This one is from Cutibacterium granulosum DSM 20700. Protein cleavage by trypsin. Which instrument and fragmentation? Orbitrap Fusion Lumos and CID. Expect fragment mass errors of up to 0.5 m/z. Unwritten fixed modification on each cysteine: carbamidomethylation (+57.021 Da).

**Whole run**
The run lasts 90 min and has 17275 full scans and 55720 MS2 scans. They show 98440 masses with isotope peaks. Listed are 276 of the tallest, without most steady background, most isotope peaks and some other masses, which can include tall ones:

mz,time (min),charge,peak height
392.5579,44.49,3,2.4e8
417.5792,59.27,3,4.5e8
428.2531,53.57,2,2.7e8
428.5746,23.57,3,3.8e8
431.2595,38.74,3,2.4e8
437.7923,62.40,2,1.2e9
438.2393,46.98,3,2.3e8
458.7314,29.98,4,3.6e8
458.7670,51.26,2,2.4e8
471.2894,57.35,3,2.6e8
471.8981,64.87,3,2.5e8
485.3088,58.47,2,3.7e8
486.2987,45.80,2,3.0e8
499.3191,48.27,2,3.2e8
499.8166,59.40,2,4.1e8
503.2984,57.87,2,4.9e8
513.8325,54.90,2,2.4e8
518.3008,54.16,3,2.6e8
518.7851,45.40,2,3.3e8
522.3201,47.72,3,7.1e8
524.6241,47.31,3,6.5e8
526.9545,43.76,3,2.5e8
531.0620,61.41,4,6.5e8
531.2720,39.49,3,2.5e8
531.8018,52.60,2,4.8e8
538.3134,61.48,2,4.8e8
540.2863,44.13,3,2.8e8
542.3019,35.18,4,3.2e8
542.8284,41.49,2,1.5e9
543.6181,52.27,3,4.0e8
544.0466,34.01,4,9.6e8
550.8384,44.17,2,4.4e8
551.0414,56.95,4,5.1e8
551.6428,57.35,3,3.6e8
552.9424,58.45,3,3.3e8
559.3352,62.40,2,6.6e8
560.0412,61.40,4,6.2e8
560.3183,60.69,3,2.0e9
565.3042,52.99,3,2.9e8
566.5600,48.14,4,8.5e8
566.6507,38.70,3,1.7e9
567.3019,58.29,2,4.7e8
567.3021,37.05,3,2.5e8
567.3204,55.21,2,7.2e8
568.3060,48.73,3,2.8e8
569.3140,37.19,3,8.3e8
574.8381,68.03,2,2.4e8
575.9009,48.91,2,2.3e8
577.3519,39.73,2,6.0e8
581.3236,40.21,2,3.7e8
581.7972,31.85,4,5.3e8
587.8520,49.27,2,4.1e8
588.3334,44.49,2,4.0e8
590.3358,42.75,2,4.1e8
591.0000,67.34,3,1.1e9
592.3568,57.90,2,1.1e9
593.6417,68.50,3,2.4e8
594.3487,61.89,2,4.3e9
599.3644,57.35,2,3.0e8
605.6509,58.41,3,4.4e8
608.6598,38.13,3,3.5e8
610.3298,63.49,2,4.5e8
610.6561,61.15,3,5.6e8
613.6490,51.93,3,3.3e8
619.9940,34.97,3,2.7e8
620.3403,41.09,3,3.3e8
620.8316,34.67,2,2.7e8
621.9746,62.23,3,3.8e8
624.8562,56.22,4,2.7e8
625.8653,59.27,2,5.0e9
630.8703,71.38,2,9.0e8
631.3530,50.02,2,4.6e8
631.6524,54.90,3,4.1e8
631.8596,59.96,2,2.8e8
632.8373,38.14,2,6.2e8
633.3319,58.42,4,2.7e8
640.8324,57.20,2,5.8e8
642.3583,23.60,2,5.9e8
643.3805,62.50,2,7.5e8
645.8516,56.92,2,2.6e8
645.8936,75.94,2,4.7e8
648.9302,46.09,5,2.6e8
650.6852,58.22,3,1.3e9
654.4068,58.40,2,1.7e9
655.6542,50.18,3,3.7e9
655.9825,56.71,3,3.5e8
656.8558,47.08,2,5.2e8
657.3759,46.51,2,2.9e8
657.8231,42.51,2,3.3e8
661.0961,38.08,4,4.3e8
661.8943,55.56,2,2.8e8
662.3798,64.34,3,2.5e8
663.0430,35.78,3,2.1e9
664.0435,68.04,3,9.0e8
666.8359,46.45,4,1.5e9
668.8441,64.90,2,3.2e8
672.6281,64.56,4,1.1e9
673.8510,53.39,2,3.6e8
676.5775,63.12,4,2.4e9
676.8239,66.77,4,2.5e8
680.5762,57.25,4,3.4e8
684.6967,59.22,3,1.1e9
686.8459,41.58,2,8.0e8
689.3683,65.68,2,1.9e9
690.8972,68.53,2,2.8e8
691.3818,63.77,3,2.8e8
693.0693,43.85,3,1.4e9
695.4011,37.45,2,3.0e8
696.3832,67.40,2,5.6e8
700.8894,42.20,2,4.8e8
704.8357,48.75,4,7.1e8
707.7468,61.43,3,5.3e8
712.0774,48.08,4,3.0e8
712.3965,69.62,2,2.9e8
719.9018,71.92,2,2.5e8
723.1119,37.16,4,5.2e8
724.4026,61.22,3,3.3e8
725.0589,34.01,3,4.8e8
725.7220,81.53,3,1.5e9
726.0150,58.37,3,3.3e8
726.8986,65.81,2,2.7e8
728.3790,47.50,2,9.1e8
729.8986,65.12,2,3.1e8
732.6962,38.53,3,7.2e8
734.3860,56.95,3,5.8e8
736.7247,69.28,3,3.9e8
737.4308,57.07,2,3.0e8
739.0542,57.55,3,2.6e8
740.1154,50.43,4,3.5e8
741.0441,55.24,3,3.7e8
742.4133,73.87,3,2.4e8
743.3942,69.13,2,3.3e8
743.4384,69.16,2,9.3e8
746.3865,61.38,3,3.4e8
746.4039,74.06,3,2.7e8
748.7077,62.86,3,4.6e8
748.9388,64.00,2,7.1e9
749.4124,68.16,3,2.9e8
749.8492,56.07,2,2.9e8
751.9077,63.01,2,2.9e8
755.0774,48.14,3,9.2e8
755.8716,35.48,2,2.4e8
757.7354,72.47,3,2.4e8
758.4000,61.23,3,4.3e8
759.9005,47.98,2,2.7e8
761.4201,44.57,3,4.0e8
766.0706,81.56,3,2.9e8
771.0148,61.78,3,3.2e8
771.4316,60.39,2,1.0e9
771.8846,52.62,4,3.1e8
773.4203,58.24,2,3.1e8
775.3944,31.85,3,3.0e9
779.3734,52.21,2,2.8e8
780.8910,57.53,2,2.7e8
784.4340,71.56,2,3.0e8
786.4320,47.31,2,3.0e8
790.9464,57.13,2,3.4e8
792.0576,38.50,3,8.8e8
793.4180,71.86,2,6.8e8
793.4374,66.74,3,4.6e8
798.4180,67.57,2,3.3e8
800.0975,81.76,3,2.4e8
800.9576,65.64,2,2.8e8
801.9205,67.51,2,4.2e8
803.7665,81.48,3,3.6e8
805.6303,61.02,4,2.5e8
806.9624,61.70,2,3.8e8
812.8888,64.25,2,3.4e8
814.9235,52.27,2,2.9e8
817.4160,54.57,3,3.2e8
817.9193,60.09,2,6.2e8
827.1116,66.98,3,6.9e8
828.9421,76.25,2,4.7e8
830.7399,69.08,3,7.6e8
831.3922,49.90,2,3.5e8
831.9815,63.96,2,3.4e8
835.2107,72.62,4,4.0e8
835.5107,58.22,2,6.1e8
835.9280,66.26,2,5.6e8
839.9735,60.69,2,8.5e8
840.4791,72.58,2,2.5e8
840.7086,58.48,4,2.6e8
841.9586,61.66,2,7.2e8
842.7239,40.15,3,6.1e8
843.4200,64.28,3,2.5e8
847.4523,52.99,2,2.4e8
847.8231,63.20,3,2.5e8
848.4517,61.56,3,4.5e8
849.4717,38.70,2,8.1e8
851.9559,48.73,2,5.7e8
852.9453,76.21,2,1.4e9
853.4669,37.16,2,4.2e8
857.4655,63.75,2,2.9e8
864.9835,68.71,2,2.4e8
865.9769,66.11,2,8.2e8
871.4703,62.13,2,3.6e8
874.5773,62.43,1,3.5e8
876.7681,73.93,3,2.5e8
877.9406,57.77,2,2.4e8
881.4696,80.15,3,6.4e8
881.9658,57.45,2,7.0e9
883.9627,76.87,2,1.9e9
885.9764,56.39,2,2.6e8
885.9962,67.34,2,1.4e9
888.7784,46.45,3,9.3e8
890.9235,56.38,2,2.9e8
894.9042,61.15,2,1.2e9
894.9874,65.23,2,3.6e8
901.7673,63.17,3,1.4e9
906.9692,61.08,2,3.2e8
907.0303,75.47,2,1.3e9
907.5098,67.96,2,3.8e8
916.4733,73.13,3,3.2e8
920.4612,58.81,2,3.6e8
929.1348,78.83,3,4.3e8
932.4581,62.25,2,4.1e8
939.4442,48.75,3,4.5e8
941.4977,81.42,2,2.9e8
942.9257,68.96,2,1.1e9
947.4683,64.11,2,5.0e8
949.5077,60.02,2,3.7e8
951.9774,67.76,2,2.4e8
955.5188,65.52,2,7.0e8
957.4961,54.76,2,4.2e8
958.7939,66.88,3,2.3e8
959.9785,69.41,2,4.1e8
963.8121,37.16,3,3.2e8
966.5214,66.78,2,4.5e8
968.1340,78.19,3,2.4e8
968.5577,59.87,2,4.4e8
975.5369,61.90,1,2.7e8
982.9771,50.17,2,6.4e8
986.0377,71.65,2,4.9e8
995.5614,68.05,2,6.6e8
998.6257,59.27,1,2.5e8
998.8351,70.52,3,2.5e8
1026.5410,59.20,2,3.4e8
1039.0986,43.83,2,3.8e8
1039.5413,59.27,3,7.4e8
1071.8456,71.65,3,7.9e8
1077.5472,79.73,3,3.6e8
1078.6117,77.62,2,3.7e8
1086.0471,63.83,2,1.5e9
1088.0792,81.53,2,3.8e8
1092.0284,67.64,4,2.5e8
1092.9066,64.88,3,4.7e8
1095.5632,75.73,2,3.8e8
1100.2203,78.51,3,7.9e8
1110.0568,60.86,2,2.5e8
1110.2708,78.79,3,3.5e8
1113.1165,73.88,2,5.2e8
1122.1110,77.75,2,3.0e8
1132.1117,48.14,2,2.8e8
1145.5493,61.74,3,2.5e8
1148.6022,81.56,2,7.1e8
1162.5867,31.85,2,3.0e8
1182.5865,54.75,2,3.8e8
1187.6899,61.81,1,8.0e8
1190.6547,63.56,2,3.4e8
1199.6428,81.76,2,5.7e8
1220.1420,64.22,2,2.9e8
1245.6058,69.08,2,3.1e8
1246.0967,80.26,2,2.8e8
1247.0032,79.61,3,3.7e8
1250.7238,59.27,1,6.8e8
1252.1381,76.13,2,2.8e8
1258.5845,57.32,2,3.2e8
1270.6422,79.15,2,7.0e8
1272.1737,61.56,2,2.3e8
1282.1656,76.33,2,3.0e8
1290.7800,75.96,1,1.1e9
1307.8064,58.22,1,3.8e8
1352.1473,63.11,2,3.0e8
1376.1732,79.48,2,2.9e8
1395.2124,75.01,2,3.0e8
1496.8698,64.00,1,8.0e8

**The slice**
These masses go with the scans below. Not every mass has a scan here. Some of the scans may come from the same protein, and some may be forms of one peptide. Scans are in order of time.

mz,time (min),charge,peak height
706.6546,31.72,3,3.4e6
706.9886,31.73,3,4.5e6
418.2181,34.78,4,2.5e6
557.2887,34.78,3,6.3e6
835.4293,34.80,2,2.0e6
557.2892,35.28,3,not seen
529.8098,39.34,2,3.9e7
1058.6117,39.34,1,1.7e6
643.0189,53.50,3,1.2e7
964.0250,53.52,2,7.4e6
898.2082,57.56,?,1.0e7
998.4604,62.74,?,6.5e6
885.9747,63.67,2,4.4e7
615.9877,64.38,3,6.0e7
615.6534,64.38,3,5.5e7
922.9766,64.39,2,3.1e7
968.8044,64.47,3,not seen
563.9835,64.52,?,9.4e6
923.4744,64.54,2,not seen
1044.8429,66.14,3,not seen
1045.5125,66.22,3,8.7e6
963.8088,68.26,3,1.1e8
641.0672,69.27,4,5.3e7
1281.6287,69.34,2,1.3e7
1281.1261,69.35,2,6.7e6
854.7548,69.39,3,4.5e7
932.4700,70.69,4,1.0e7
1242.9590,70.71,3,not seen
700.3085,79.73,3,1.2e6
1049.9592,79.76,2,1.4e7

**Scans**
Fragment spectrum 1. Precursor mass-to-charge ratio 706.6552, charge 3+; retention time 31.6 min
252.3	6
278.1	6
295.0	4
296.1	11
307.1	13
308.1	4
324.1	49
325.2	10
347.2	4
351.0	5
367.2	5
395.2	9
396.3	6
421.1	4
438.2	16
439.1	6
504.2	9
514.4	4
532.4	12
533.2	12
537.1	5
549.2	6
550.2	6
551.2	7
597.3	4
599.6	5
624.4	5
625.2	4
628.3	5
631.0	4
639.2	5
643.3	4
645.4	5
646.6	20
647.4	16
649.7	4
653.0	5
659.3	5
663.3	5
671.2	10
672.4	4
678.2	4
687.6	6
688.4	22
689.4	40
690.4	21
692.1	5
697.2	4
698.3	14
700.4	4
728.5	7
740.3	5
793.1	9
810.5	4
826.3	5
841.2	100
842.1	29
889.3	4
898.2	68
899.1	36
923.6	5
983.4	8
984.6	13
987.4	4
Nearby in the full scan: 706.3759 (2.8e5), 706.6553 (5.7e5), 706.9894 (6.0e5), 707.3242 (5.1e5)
Peptide call: YCNPQYSQGAFDGEAVRR (confidence 85%)
Labelled peaks:
* 841.2 = y15++
* 898.2 = y16++
* 324.1 = b2
* 438.2 = b3
* 296.1 = a2
* 728.5 = y13++
* 439.1 = b3 isotope
* 826.3 = b6
* 663.3 = b5
* 421.1 = b3-NH3

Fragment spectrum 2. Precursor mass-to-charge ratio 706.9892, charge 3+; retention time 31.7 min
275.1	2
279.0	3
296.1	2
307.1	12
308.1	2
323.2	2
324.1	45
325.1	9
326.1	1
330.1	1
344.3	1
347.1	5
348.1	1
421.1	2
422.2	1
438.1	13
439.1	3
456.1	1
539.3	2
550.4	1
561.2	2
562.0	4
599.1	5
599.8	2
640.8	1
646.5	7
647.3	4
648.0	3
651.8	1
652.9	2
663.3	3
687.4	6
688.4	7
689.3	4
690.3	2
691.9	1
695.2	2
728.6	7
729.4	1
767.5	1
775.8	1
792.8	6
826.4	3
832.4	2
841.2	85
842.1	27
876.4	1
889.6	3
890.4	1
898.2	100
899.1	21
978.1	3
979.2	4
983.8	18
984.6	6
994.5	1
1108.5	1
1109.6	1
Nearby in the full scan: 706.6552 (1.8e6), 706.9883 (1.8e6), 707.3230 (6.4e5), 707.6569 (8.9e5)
Peptide call: YCNPQYSQGAFDGEAVRR as its M+1 isotope (confidence 85%)
Labelled peaks:
* 898.2 = y16++
* 841.2 = y15++
* 324.1 = b2
* 438.1 = b3
* 307.1 = b2-NH3
* 728.6 = y13++
* 687.4 = y6
* 663.3 = b5
* 826.4 = b6
* 978.1 = y17++
* 439.1 = b3 isotope
* 296.1 = a2
* 539.3 = y10++

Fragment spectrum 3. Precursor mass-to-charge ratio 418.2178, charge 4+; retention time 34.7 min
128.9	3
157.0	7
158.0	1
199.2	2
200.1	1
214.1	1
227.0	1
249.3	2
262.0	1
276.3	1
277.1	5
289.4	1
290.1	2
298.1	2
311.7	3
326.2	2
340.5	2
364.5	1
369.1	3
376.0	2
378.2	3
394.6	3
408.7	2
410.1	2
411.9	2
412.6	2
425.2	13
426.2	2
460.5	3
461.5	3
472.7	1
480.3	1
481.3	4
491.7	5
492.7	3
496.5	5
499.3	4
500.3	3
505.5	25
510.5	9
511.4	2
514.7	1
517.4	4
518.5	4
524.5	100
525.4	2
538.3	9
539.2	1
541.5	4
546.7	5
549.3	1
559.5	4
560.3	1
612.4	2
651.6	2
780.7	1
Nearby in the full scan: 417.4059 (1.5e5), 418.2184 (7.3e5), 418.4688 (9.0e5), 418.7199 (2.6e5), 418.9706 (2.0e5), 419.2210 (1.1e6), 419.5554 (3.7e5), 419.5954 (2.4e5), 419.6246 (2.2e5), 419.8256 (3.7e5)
Peptide call: VGGVEHATMHLLYSR (confidence 99%)
Labelled peaks:
* 524.5 = y14+++
* 505.5 = y13+++
* 425.2 = y3
* 510.5 = b10++
* 538.3 = y4
* 460.5 = y7++
* 651.6 = y5
* 426.2 = y3 isotope
* 539.2 = y4 isotope

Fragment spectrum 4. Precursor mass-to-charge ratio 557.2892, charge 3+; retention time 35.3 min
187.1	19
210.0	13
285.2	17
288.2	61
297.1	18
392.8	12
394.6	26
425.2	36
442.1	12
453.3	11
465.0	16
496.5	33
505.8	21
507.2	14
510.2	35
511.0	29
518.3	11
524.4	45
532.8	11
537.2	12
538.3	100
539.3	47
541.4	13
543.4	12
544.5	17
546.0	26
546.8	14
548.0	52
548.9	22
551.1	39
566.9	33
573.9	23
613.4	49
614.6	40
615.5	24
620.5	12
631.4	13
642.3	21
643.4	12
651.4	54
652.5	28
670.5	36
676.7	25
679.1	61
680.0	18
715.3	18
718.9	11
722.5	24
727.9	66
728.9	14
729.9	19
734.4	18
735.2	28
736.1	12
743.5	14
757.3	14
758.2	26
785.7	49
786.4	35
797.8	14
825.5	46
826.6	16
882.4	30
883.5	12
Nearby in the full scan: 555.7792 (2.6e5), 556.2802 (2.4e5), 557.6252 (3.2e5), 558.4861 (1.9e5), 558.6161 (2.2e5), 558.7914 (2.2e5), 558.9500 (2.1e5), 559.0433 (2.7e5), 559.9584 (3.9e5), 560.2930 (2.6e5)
The same neutral mass as scan 3, at another charge. The peaks in common include that scan's b10++, y3, y4, y5 and y14+++.
Peptide call: VGGVEHATMHLLYSR (confidence 99%)
Labelled peaks:
* 538.3 = y4
* 651.4 = y5
* 785.7 = y14++
* 539.3 = y4 isotope
* 524.4 = y14+++
* 425.2 = y3
* 510.2 = b10++
* 566.9 = b11++
* 882.4 = b9
* 511.0 = y8++
* 652.5 = y5 isotope
* 757.3 = y13++
* 442.1 = b9++ or b5
* 883.5 = b9 isotope

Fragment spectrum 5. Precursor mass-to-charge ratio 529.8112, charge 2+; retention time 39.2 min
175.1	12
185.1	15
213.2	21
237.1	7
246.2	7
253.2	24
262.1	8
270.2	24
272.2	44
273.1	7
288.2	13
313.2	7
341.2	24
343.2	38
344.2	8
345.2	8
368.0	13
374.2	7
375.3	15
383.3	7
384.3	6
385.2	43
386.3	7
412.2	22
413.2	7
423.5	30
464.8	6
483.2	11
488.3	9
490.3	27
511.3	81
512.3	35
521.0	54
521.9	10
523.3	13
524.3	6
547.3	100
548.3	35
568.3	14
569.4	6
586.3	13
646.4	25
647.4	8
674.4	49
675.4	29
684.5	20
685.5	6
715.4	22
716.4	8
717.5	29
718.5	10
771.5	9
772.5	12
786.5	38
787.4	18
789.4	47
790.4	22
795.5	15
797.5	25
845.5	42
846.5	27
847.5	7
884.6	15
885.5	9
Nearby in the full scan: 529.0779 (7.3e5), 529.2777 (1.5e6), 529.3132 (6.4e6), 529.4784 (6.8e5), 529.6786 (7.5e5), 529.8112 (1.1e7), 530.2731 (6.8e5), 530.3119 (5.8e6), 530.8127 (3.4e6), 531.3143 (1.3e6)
Peptide call: LRDWLLSR (confidence 99%)
Labelled peaks:
* 521.0 = precursor-H2O++
* 674.4 = y5
* 789.4 = y6
* 385.2 = b3
* 797.5 = b6
* 253.2 = b2-NH3
* 270.2 = b2
* 790.4 = y6 isotope
* 684.5 = b5
* 375.3 = y3
* 884.6 = b7
* 175.1 = y1
* 771.5 = y6-H2O
* 488.3 = y4
* 885.5 = b7 isotope
* 262.1 = y2
* 386.3 = b3 isotope
* 685.5 = b5 isotope

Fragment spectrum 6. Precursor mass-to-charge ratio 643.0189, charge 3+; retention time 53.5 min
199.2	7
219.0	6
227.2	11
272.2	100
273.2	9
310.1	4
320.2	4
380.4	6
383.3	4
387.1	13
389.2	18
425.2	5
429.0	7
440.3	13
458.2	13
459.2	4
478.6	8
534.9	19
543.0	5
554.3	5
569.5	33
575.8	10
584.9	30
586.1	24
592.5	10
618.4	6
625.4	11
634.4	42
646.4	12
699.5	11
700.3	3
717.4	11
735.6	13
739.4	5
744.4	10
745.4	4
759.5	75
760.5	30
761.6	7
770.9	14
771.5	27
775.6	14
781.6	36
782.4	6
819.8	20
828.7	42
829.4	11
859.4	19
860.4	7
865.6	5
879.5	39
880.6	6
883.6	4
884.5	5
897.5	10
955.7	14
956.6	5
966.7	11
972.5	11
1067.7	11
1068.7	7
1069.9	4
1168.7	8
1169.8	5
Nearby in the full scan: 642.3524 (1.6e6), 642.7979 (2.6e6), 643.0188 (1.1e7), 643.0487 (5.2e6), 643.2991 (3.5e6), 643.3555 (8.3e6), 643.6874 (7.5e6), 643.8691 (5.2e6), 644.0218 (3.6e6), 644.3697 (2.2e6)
Peptide call: RYGIGVIPVIDTGQADPR (confidence 99%)
Labelled peaks:
* 272.2 = y2
* 759.5 = b7
* 828.7 = b16++
* 584.9 = y11++
* 760.5 = b7 isotope
* 534.9 = b10++
* 859.4 = y8
* 770.9 = b15++
* 955.7 = b9
* 458.2 = y4
* 735.6 = b14++
* 387.1 = y3
* 440.3 = y4-H2O
* 646.4 = b6
* 972.5 = y9
* 625.4 = y6-H2O
* 592.5 = b11++
* 575.8 = y11-H2O++
* 744.4 = y7
* 478.6 = b9++
* 1168.7 = y11
* 860.4 = y8 isotope
* 429.0 = b8++
* 618.4 = a6
* 380.4 = b7++
* 956.6 = b9 isotope
* 1169.8 = y11 isotope
* 745.4 = y7 isotope
* 459.2 = y4 isotope
* 320.2 = b2

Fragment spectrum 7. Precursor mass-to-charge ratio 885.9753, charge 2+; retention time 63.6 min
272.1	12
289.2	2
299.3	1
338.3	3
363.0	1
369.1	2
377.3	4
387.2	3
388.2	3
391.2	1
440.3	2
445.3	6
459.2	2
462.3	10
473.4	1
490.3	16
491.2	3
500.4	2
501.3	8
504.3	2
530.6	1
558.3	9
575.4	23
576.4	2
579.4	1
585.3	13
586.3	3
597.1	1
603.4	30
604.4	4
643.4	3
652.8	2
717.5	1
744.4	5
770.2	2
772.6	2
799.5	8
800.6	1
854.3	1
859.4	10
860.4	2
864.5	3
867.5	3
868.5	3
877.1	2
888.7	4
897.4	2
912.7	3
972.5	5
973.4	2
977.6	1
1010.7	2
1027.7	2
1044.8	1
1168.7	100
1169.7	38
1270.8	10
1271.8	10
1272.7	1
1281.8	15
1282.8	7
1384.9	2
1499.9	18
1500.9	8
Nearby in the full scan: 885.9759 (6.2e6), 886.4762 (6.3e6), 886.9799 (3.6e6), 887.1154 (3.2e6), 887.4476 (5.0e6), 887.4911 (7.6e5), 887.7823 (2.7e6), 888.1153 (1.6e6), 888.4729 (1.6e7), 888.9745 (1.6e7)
Against scan 6, the neutral mass is about 156.10 Da lighter. Recurring here: scan 6's y2, y3, y7, y8, y9 and y11. Moved by the same mass: that scan's b6 to 490.3 (b5 here), b7 to 603.4 (b6 here), b9 to 799.5 (b8 here).
Peptide call: YGIGVIPVIDTGQADPR (confidence 99%)
Labelled peaks:
* 1168.7 = y11
* 1169.7 = y11 isotope
* 603.4 = b6
* 575.4 = a6
* 1499.9 = b15
* 490.3 = b5
* 1281.8 = y12
* 585.3 = b6-H2O
* 272.1 = y2
* 462.3 = a5
* 859.4 = y8
* 1500.9 = b15 isotope
* 799.5 = b8
* 1282.8 = y12 isotope
* 744.4 = y7
* 972.5 = y9
* 604.4 = b6 isotope
* 912.7 = b9
* 387.2 = y3
* 491.2 = b5 isotope
* 643.4 = y6
* 860.4 = y8 isotope
* 877.1 = precursor-H2O++
* 973.4 = y9 isotope
* 391.2 = b4
* 800.6 = b8 isotope

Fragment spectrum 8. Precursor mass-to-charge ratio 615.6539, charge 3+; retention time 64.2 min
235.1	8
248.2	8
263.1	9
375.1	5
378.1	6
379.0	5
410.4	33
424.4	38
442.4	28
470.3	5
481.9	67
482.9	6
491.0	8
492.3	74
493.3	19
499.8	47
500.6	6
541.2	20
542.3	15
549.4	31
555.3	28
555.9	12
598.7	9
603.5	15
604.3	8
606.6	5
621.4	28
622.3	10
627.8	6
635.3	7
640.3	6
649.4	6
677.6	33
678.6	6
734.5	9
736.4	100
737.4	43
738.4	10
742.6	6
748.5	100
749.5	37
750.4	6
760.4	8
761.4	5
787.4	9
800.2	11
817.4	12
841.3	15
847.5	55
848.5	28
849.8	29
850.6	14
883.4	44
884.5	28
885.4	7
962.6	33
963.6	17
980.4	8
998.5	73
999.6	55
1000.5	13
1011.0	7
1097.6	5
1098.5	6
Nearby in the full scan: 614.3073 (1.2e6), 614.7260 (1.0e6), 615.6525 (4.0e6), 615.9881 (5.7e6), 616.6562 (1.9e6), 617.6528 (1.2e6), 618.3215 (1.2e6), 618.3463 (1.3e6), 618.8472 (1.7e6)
Peptide call: VLHDLGLVDFDEPFTK (confidence 99%)
Labelled peaks:
* 736.4 = y6
* 748.5 = b7 or y13++
* 492.3 = y4
* 998.5 = y8
* 481.9 = b9++
* 847.5 = b8
* 999.6 = y8 isotope
* 499.8 = y8++
* 883.4 = y7
* 737.4 = y6 isotope
* 424.4 = b8++
* 677.6 = b12++
* 962.6 = b9
* 549.4 = y9++
* 849.8 = b15++
* 848.5 = b8 isotope
* 884.5 = y7 isotope
* 442.4 = y7++
* 621.4 = y5
* 555.3 = b10++
* 493.3 = y4 isotope
* 963.6 = b9 isotope
* 622.3 = y5 isotope
* 248.2 = y2
* 635.3 = b6
* 378.1 = y3-NH3
* 1097.6 = y9

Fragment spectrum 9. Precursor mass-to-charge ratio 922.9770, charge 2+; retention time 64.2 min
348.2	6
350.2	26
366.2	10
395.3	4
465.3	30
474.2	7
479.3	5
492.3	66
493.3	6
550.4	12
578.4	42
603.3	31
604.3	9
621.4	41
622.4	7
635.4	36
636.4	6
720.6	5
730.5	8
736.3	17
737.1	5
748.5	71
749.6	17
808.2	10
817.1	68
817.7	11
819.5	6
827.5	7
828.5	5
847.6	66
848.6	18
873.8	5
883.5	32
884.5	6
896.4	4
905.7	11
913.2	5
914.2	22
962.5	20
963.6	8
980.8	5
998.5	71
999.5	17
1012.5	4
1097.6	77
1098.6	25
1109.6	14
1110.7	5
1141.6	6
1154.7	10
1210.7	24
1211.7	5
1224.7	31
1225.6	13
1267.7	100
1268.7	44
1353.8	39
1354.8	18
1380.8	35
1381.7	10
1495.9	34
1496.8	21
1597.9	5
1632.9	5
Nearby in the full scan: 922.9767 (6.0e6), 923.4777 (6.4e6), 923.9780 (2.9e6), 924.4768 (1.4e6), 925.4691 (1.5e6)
The same neutral mass as scan 8, at another charge and at about the same time. Recurring here: that scan's b8, b9, y4, y5, y6, y7, y8 and y9.
Peptide call: VLHDLGLVDFDEPFTK (confidence 99%)
Labelled peaks:
* 1267.7 = y11
* 1097.6 = y9
* 998.5 = y8
* 748.5 = b7
* 817.1 = y14++
* 492.3 = y4
* 847.6 = b8
* 1268.7 = y11 isotope
* 578.4 = b5
* 621.4 = y5
* 1353.8 = b12
* 635.4 = b6
* 1380.8 = y12
* 1495.9 = y13
* 883.5 = y7
* 603.3 = y5-H2O
* 1224.7 = b11
* 465.3 = b4
* 350.2 = b3
* 1098.6 = y9 isotope
* 1210.7 = y10
* 914.2 = precursor-H2O++
* 1496.8 = y13 isotope
* 962.5 = b9
* 848.6 = b8 isotope
* 1354.8 = b12 isotope
* 736.3 = y6
* 999.5 = y8 isotope
* 749.6 = b7 isotope
* 1109.6 = b10
* 1225.6 = b11 isotope
* 550.4 = a5
* 1381.7 = y12 isotope
* 604.3 = y5-H2O isotope
* 963.6 = b9 isotope
* 730.5 = b7-H2O
* 622.4 = y5 isotope
* 636.4 = b6 isotope
* 493.3 = y4 isotope
* 819.5 = a8
* 884.5 = y7 isotope
* 1110.7 = b10 isotope
* 1597.9 = b14
* 1632.9 = y14
* 1211.7 = y10 isotope
* 720.6 = a7
* 395.3 = y3

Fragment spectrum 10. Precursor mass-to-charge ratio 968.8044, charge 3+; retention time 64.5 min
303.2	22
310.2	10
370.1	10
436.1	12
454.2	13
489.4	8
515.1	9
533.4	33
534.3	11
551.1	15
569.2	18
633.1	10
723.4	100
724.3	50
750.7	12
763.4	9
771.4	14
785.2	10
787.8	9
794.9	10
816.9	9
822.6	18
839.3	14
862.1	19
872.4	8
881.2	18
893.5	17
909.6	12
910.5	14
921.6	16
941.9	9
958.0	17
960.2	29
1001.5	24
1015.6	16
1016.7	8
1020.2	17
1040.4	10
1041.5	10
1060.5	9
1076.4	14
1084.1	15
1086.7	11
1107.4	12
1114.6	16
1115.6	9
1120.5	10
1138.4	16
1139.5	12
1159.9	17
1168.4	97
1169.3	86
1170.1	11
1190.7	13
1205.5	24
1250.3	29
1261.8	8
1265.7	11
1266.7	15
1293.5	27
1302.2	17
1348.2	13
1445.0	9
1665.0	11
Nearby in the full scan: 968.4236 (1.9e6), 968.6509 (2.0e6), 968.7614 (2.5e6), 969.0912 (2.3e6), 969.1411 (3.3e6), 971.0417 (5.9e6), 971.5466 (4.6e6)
Peptide call: IPVWAGDYVLSDYGTGAVM(ox)AVPAHDQR (confidence 90%)
Labelled peaks:
* 723.4 = y6
* 724.3 = y6 isotope
* 1001.5 = b9
* 1205.5 = y23++
* 303.2 = y2
* 822.6 = y7
* 893.5 = y8
* 1114.6 = b10
* 310.2 = b3
* 1040.4 = y9
* 794.9 = y15++
* 1115.6 = b10 isotope

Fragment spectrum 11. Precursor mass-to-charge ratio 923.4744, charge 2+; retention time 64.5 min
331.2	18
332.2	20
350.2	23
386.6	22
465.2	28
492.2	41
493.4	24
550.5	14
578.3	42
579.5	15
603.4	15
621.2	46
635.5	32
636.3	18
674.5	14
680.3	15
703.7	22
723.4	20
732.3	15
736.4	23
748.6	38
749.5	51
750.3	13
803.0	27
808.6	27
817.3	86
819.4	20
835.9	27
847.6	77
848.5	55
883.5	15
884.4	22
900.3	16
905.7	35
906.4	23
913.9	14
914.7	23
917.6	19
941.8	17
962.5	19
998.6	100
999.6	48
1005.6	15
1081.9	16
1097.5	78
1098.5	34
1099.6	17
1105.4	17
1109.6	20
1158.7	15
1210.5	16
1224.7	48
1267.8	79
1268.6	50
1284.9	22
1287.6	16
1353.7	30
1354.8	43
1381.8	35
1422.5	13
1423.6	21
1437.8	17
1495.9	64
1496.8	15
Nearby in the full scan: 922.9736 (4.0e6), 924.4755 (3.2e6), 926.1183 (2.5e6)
Peptide call: VLHDLGLVDFDEPFTK as its M+1 isotope (confidence 99%)
Labelled peaks:
* 998.6 = y8
* 817.3 = y14++
* 1267.8 = y11
* 1097.5 = y9
* 847.6 = b8
* 1495.9 = y13
* 848.5 = b8 isotope
* 1268.6 = y11 isotope
* 999.6 = y8 isotope
* 1224.7 = b11
* 621.2 = y5
* 578.3 = b5
* 492.2 = y4
* 748.6 = b7
* 1098.5 = y9 isotope
* 635.5 = b6
* 1353.7 = b12
* 465.2 = b4
* 350.2 = b3
* 736.4 = y6
* 332.2 = b3-H2O
* 1109.6 = b10
* 962.5 = b9
* 636.3 = b6 isotope
* 1210.5 = y10
* 1496.8 = y13 isotope
* 603.4 = y5-H2O
* 883.5 = y7
* 579.5 = b5 isotope
* 913.9 = precursor-H2O++
* 550.5 = a5

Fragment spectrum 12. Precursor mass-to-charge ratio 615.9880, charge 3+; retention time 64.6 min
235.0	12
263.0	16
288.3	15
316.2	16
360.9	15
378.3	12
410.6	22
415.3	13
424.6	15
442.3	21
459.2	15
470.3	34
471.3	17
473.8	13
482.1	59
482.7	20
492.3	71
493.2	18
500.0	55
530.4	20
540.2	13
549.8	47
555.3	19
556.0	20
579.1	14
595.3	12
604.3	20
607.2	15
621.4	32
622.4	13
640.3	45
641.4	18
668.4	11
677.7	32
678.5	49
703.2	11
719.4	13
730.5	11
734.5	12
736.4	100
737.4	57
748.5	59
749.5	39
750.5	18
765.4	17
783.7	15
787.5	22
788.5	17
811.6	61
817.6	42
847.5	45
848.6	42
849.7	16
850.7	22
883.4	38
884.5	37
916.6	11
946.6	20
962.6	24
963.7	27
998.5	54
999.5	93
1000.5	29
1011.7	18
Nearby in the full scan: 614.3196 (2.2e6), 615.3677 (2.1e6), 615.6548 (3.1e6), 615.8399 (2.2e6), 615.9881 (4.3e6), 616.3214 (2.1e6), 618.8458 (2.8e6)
Peptide call: VLHDLGLVDFDEPFTK as its M+1 isotope (confidence 90%)
Labelled peaks:
* 736.4 = y6
* 492.3 = y4
* 748.5 = b7 or y13++
* 482.1 = b9++
* 737.4 = y6 isotope
* 500.0 = y8++
* 998.5 = y8
* 847.5 = b8
* 883.4 = y7
* 677.7 = b12++
* 621.4 = y5
* 962.6 = b9
* 442.3 = y7++
* 555.3 = b10++
* 493.2 = y4 isotope
* 424.6 = b8++
* 719.4 = y6-NH3
* 622.4 = y5 isotope
* 415.3 = b8-H2O++
* 378.3 = y3-NH3
* 730.5 = b7-H2O
* 668.4 = b12-H2O++

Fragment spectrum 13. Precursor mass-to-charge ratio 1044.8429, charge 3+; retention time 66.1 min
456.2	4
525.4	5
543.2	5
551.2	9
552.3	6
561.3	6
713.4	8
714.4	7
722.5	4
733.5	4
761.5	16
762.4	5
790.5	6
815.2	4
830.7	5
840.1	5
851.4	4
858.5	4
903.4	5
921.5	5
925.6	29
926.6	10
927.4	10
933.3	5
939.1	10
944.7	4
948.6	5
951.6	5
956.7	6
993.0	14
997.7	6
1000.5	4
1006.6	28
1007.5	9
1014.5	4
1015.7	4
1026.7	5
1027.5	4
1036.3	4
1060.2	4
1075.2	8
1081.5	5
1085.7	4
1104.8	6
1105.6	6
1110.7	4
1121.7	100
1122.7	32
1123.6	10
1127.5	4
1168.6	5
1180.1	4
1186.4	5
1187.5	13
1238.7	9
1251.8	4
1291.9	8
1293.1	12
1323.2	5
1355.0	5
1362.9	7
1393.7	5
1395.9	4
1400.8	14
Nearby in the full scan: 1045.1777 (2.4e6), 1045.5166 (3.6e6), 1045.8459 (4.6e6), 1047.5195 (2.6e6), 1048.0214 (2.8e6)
Peptide call: FWGCPIPIIHCQACGDVPVPDEQLPVK (confidence 90%)
Labelled peaks:
* 1121.7 = y10
* 1122.7 = y10 isotope
* 925.6 = y8
* 1006.6 = b17++ or y9-H2O
* 761.5 = b6
* 926.6 = y8 isotope
* 551.2 = b4
* 713.4 = y6
* 1291.9 = y23++
* 561.3 = y10++
* 1081.5 = y19++
* 762.4 = b6 isotope
* 858.5 = b7

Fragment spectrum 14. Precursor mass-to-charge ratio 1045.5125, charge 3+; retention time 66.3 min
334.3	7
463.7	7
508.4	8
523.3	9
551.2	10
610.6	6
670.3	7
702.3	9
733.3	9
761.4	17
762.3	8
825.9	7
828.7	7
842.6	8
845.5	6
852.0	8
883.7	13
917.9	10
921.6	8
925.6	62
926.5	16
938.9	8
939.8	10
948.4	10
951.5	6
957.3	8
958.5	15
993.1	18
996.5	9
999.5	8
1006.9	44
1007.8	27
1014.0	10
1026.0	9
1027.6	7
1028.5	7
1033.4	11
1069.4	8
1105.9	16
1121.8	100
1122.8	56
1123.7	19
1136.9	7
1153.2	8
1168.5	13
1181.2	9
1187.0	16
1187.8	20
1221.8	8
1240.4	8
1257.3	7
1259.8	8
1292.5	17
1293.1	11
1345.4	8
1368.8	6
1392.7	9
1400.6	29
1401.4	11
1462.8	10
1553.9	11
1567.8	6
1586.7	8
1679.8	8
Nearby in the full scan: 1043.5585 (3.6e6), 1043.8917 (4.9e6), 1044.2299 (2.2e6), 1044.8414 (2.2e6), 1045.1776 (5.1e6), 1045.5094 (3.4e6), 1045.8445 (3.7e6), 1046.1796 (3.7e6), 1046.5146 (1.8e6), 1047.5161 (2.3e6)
Peptide call: FWGCPIPIIHCQ(deam)ACGDVPVPDEQLPVK as its M+1 isotope (confidence 55%); or FWGCPIPIIHCQACGDVPVPDEQLPVK as its M+2 isotope (confidence 30%); or FWGCPIPIIHCQACGDVPVPDEQ(deam)LPVK as its M+1 isotope (confidence 5%)
Labelled peaks under the best match:
* 1121.8 = y10
* 925.6 = y8
* 1122.8 = y10 isotope
* 1006.9 = b17++
* 1400.6 = y25++
* 1292.5 = y23++
* 761.4 = b6
* 926.5 = y8 isotope
* 551.2 = b4
* 1026.0 = y18++
* 523.3 = a4
* 733.3 = a6
* 996.5 = y26+++
* 1392.7 = y13
* 957.3 = y17++ or b16++
* 1221.8 = b10
* 762.3 = b6 isotope
* 828.7 = y7
* 334.3 = b2
* 463.7 = y8++

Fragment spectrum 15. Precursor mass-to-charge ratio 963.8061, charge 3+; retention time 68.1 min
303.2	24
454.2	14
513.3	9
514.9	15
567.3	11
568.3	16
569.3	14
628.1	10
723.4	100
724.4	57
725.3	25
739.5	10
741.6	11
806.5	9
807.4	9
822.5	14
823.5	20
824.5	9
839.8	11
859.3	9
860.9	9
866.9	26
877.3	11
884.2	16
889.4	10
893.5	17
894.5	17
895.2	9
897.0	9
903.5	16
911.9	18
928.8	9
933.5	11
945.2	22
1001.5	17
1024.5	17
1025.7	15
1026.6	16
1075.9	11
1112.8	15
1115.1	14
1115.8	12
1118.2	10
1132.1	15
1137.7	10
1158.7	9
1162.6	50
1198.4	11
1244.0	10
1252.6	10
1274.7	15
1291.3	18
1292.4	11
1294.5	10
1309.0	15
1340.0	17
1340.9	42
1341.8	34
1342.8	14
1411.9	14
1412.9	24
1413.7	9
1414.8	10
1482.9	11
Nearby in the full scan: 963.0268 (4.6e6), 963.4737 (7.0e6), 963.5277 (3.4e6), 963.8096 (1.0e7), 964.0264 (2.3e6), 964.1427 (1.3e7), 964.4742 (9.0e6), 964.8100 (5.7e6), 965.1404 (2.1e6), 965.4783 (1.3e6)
Peptide call: IPVWAGDYVLSDYGTGAVMAVPAHDQ(deam)R (confidence 65%)
Labelled peaks:
* 724.4 = y6
* 725.3 = y6 isotope
* 945.2 = y18++
* 823.5 = y7
* 894.5 = y8
* 1340.0 = y25++
* 1001.5 = b9
* 1132.1 = b22++
* 567.3 = b5
* 1252.6 = y12
* 739.5 = b7
* 1158.7 = b23-H2O++
* 513.3 = y9++
* 824.5 = y7 isotope

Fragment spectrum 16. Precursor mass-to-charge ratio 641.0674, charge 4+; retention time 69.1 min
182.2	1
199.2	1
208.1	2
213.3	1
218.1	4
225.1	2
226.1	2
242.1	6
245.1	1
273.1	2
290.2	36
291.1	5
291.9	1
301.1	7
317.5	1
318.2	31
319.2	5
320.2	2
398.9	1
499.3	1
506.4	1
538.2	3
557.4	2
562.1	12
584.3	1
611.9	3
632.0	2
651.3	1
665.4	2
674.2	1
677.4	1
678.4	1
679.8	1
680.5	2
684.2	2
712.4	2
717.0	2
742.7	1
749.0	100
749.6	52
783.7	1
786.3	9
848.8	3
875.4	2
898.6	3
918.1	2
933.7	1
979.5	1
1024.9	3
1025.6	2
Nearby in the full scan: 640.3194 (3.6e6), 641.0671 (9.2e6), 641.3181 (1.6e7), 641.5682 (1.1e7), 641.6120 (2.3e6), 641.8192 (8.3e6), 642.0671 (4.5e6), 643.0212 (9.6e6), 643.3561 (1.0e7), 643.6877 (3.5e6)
Peptide call: WMPVSQYVGGVEHATMHLLYSR (confidence 90%)
Labelled peaks:
* 749.0 = y20+++
* 290.2 = a2
* 318.2 = b2
* 786.3 = y14++
* 611.9 = y16+++
* 1024.9 = y18++
* 538.2 = y4
* 557.4 = y15+++
* 712.4 = b6-NH3

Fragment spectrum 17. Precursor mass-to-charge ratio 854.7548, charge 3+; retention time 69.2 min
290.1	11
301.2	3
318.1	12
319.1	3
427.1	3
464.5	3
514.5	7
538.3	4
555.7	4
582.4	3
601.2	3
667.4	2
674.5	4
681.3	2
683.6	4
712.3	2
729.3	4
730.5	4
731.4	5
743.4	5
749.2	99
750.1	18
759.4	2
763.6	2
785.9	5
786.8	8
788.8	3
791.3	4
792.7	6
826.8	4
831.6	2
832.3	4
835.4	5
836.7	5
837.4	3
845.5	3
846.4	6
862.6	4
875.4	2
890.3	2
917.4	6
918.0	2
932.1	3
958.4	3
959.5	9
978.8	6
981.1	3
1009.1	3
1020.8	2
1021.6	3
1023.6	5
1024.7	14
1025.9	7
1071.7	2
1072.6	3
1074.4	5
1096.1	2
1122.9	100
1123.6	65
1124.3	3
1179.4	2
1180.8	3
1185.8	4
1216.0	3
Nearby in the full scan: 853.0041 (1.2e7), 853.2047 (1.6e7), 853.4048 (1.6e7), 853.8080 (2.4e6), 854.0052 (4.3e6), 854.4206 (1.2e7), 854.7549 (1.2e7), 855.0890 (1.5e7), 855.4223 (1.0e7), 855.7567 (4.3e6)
Peptide call: WMPVSQYVGGVEHATMHLLYSR as its M+1 isotope (confidence 90%)
Labelled peaks:
* 1122.9 = y20++
* 749.2 = y20+++
* 1024.7 = y18++
* 318.1 = b2
* 290.1 = a2
* 785.9 = y14++
* 835.4 = y15++
* 538.3 = y4
* 729.3 = b6
* 601.2 = b5
* 981.1 = y17++
* 875.4 = b7-NH3

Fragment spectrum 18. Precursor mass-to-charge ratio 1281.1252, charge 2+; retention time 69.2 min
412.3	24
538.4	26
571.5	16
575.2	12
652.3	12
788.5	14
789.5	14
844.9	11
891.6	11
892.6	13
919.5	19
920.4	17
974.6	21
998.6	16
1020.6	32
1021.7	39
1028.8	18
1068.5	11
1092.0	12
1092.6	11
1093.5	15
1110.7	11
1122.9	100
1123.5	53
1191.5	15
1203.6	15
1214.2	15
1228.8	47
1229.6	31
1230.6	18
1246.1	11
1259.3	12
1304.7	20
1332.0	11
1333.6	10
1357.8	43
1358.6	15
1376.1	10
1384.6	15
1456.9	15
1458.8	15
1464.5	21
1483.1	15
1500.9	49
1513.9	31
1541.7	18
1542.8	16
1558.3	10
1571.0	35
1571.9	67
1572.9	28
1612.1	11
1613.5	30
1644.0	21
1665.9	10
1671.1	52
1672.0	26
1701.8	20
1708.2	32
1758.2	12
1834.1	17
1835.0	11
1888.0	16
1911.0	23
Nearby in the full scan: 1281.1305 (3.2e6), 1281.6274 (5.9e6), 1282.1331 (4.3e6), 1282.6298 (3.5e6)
Peptide call: WMPVSQYVGGVEHATMHLLYSR (confidence 99%)
Labelled peaks:
* 1122.9 = y20++
* 1228.8 = y10
* 1357.8 = y11
* 1571.0 = y14
* 1020.6 = y8
* 1513.9 = y13
* 1229.6 = y10 isotope
* 538.4 = y4
* 1911.0 = b17
* 974.6 = b8-NH3
* 919.5 = y7
* 1541.7 = b14
* 1542.8 = b14 isotope
* 1456.9 = y12
* 1358.6 = y11 isotope
* 788.5 = y6
* 892.6 = b7

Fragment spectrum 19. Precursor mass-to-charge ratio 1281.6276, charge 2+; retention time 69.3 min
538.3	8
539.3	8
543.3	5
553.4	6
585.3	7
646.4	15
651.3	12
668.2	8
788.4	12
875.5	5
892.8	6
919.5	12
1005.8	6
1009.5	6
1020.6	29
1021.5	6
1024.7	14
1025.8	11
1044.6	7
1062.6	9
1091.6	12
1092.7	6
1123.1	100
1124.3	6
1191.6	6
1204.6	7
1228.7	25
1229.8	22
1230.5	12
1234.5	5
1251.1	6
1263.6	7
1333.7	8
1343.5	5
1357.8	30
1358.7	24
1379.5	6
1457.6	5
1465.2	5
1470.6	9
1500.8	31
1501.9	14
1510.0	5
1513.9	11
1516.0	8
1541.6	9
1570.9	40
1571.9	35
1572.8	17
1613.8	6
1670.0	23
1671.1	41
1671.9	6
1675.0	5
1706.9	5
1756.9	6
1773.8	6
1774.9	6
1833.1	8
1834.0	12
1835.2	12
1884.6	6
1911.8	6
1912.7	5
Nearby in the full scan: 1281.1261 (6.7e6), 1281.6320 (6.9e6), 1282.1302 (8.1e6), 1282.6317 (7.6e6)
Peptide call: WMPVSQYVGGVEHATMHLLYSR as its M+1 isotope (confidence 99%)
Labelled peaks:
* 1570.9 = y14
* 1571.9 = y14 isotope
* 1357.8 = y11
* 1020.6 = y8
* 1228.7 = y10
* 1358.7 = y11 isotope
* 1670.0 = y15
* 1229.8 = y10 isotope
* 1024.7 = y18++
* 651.3 = y5
* 919.5 = y7
* 1091.6 = y9
* 788.4 = y6
* 1513.9 = y13
* 1541.6 = b14
* 1470.6 = b13
* 1833.1 = y16
* 1333.7 = b12
* 538.3 = y4
* 1204.6 = b11
* 1774.9 = b16 isotope
* 1092.7 = y9 isotope
* 1756.9 = b16-NH3
* 1773.8 = b16
* 1021.5 = y8 isotope
* 875.5 = b7-NH3

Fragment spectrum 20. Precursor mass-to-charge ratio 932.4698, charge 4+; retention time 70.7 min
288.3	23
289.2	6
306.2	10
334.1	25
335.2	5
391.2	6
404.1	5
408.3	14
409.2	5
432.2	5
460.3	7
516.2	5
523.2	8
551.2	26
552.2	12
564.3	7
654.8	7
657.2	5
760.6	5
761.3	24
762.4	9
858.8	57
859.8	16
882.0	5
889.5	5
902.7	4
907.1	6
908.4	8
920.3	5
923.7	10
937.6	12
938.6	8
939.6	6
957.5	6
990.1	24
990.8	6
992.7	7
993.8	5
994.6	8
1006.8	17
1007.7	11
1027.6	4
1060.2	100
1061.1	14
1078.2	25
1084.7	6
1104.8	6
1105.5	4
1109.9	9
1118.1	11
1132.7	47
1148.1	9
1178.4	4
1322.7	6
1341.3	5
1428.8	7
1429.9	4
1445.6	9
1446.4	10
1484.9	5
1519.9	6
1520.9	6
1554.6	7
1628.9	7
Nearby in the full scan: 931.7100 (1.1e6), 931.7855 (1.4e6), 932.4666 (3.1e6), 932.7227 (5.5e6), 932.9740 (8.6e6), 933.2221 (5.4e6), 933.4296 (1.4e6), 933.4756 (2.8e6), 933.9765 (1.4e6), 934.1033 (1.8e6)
Compared with scan 13, this peptide measures about 594.34 Da heavier. Shared peaks include scan 13's b4 and b6. Shifted by that mass, divided by the ion's charge: that scan's y8 to 1519.9 (y13 here), y10++ to 858.8 (y15++ here).
Peptide call: FWGCPIPIIHCQACGDVPVPDEQLPVKLPDLR (confidence 99%)
Labelled peaks:
* 858.8 = y15++
* 551.2 = b4
* 334.1 = b2
* 761.3 = b6
* 288.3 = y2
* 1006.8 = b17++
* 937.6 = y8
* 552.2 = b4 isotope
* 306.2 = a2
* 762.4 = b6 isotope
* 1109.9 = y20++
* 908.4 = y16++
* 523.2 = a4
* 938.6 = y8 isotope
* 1520.9 = y13 isotope
* 1519.9 = y13
* 1084.7 = b9
* 391.2 = b3
* 1104.8 = b19++
* 1484.9 = b26-H2O++
* 760.6 = y13++

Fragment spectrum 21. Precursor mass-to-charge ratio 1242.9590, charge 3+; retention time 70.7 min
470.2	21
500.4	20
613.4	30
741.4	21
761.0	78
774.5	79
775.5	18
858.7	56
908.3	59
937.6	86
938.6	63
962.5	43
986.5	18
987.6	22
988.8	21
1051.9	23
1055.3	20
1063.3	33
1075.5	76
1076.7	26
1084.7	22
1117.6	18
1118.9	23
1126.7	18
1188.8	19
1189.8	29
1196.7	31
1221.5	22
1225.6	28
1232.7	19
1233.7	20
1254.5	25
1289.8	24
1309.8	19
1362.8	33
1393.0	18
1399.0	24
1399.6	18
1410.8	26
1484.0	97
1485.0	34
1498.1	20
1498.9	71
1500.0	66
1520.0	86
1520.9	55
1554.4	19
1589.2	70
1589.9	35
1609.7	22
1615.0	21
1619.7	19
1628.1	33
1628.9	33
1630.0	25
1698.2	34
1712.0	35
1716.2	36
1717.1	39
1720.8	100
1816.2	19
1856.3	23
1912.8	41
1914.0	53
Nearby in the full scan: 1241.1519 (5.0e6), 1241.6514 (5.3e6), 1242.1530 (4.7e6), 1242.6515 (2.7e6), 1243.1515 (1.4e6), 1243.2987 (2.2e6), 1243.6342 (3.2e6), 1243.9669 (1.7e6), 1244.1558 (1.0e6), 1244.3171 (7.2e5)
The same neutral mass as scan 20, at another charge and at about the same time. Recurring here: that scan's b9, y8, y13 and y16++.
Peptide call: FWGCPIPIIHCQACGDVPVPDEQLPVKLPDLR (confidence 90%)
Labelled peaks:
* 1720.8 = b30++
* 1484.0 = y26++
* 1520.0 = y13
* 937.6 = y8
* 1589.2 = y28++
* 938.6 = y8 isotope
* 908.3 = y16++
* 858.7 = y15++ or b7
* 1520.9 = y13 isotope
* 1914.0 = b16 isotope
* 1912.8 = b16
* 1717.1 = y15 isotope
* 1716.2 = y15
* 613.4 = y5
* 1289.8 = y11-H2O
* 1084.7 = b9
* 1221.5 = b10
* 741.4 = y6
* 500.4 = y4
* 1055.3 = b18++

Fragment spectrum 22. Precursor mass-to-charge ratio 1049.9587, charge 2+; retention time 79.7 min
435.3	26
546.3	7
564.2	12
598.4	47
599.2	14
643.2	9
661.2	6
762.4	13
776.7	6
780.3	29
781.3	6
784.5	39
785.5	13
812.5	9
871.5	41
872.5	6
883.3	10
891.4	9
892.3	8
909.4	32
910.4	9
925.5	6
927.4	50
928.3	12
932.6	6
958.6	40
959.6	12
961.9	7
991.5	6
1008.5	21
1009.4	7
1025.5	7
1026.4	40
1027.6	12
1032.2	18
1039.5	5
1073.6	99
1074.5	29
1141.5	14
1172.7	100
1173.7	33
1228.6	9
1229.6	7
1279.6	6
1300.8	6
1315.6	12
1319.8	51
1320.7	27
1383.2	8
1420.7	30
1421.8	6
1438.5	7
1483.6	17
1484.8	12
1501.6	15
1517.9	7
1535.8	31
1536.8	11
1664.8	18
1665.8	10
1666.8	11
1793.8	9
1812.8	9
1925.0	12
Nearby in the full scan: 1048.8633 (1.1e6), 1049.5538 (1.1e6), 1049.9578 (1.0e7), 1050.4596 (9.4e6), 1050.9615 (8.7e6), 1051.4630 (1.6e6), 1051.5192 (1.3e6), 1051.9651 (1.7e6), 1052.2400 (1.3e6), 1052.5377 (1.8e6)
Peptide call: DTDTMDTFVDSSWYFLR (confidence 99%)
Labelled peaks:
* 1172.7 = y9
* 1073.6 = y8
* 1319.8 = y10
* 927.4 = b8
* 598.4 = y4
* 871.5 = y6
* 1026.4 = b9
* 958.6 = y7
* 784.5 = y5
* 1173.7 = y9 isotope
* 909.4 = b8-H2O
* 1535.8 = y12
* 1420.7 = y11
* 1074.5 = y8 isotope
* 780.3 = b7
* 1320.7 = y10 isotope
* 435.3 = y3
* 1008.5 = b9-H2O
* 1664.8 = b14
* 1483.6 = b13-H2O
* 1501.6 = b13
* 599.2 = y4 isotope
* 1141.5 = b10
* 785.5 = y5 isotope
* 762.4 = b7-H2O
* 1315.6 = b12
* 959.6 = y7 isotope
* 564.2 = b5
* 1925.0 = b16
* 928.3 = b8 isotope
* 1027.6 = b9 isotope
* 1666.8 = y13
* 1536.8 = y12 isotope
* 1665.8 = b14 isotope
* 1793.8 = b15-H2O
* 910.4 = b8-H2O isotope
* 1228.6 = b11
* 1229.6 = b11 isotope
* 546.3 = b5-H2O
* 1009.4 = b9-H2O isotope
* 1517.9 = y12-H2O
* 661.2 = b6-H2O
* 1421.8 = y11 isotope
* 781.3 = b7 isotope
* 872.5 = y6 isotope

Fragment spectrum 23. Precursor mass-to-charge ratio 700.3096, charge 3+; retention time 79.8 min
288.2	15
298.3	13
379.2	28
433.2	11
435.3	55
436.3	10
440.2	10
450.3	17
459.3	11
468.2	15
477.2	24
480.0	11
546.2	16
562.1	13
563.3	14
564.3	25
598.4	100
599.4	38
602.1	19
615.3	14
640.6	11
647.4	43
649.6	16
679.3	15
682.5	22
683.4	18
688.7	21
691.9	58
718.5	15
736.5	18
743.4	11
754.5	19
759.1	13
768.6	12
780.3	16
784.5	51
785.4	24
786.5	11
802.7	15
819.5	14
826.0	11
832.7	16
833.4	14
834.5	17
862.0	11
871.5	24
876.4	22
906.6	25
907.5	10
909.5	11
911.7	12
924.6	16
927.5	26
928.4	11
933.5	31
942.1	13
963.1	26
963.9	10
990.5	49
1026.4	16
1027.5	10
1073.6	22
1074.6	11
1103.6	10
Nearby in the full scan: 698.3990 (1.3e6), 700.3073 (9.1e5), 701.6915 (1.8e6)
The same neutral mass as scan 22, at another charge and at about the same time. The peaks in common include scan 22's b7, b8, b9, y3, y4, y5, y6 and y8.
Peptide call: DTDTMDTFVDSSWYFLR (confidence 99%)
Labelled peaks:
* 598.4 = y4
* 435.3 = y3
* 784.5 = y5
* 599.4 = y4 isotope
* 927.5 = b8
* 963.1 = b16++
* 564.3 = b5
* 906.6 = b15++
* 871.5 = y6
* 785.4 = y5 isotope
* 1073.6 = y8
* 546.2 = b5-H2O
* 780.3 = b7
* 1026.4 = b9
* 679.3 = b6
* 288.2 = y2
* 942.1 = y15++
* 768.6 = y12++
* 433.2 = b4
* 1074.6 = y8 isotope
* 928.4 = b8 isotope
* 480.0 = y7++
* 1027.5 = b9 isotope
* 436.3 = y3 isotope

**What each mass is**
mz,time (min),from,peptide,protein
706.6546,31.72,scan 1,YCNPQYSQGAFDGEAVRR,leuS
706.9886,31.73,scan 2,YCNPQYSQGAFDGEAVRR as its M+1 isotope,leuS
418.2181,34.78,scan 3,VGGVEHATMHLLYSR,leuS
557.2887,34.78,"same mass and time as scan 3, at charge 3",VGGVEHATMHLLYSR,leuS
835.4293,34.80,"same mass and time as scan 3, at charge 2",VGGVEHATMHLLYSR,leuS
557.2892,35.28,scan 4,VGGVEHATMHLLYSR,leuS
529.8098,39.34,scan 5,LRDWLLSR,leuS
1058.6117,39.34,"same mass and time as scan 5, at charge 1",LRDWLLSR,leuS
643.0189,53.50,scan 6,RYGIGVIPVIDTGQADPR,leuS
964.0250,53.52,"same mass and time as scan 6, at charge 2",RYGIGVIPVIDTGQADPR,leuS
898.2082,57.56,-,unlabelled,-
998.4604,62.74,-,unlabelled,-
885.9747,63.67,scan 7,YGIGVIPVIDTGQADPR,leuS
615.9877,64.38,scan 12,VLHDLGLVDFDEPFTK as its M+1 isotope,leuS
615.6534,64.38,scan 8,VLHDLGLVDFDEPFTK,leuS
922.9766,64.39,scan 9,VLHDLGLVDFDEPFTK,leuS
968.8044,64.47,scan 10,IPVWAGDYVLSDYGTGAVM(ox)AVPAHDQR,leuS
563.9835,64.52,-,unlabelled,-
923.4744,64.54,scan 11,VLHDLGLVDFDEPFTK as its M+1 isotope,leuS
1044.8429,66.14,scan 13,FWGCPIPIIHCQACGDVPVPDEQLPVK,leuS
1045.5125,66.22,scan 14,FWGCPIPIIHCQ(deam)ACGDVPVPDEQLPVK as its M+1 isotope (uncertain),leuS
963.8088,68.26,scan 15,IPVWAGDYVLSDYGTGAVMAVPAHDQ(deam)R (uncertain),"leuS, if the peptide is right"
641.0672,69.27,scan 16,WMPVSQYVGGVEHATMHLLYSR,leuS
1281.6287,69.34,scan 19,WMPVSQYVGGVEHATMHLLYSR as its M+1 isotope,leuS
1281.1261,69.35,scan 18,WMPVSQYVGGVEHATMHLLYSR,leuS
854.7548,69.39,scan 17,WMPVSQYVGGVEHATMHLLYSR as its M+1 isotope,leuS
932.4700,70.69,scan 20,FWGCPIPIIHCQACGDVPVPDEQLPVKLPDLR,leuS
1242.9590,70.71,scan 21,FWGCPIPIIHCQACGDVPVPDEQLPVKLPDLR,leuS
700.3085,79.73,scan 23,DTDTMDTFVDSSWYFLR,leuS
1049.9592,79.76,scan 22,DTDTMDTFVDSSWYFLR,leuS

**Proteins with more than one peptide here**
- Scans 1, 2, 3, 4, 5, 6, 7, 8, 9, 10, 11, 12, 13, 14, 16, 17, 18, 19, 20, 21, 22 and 23: 11 peptides of Leucine--tRNA ligase (leuS, A0A9X5LUF7). These scans cover residues 328-354, 361-378, 427-434, 437-468, 503-559 and 564-579 of its 827 residues. Scan 15 may belong here too.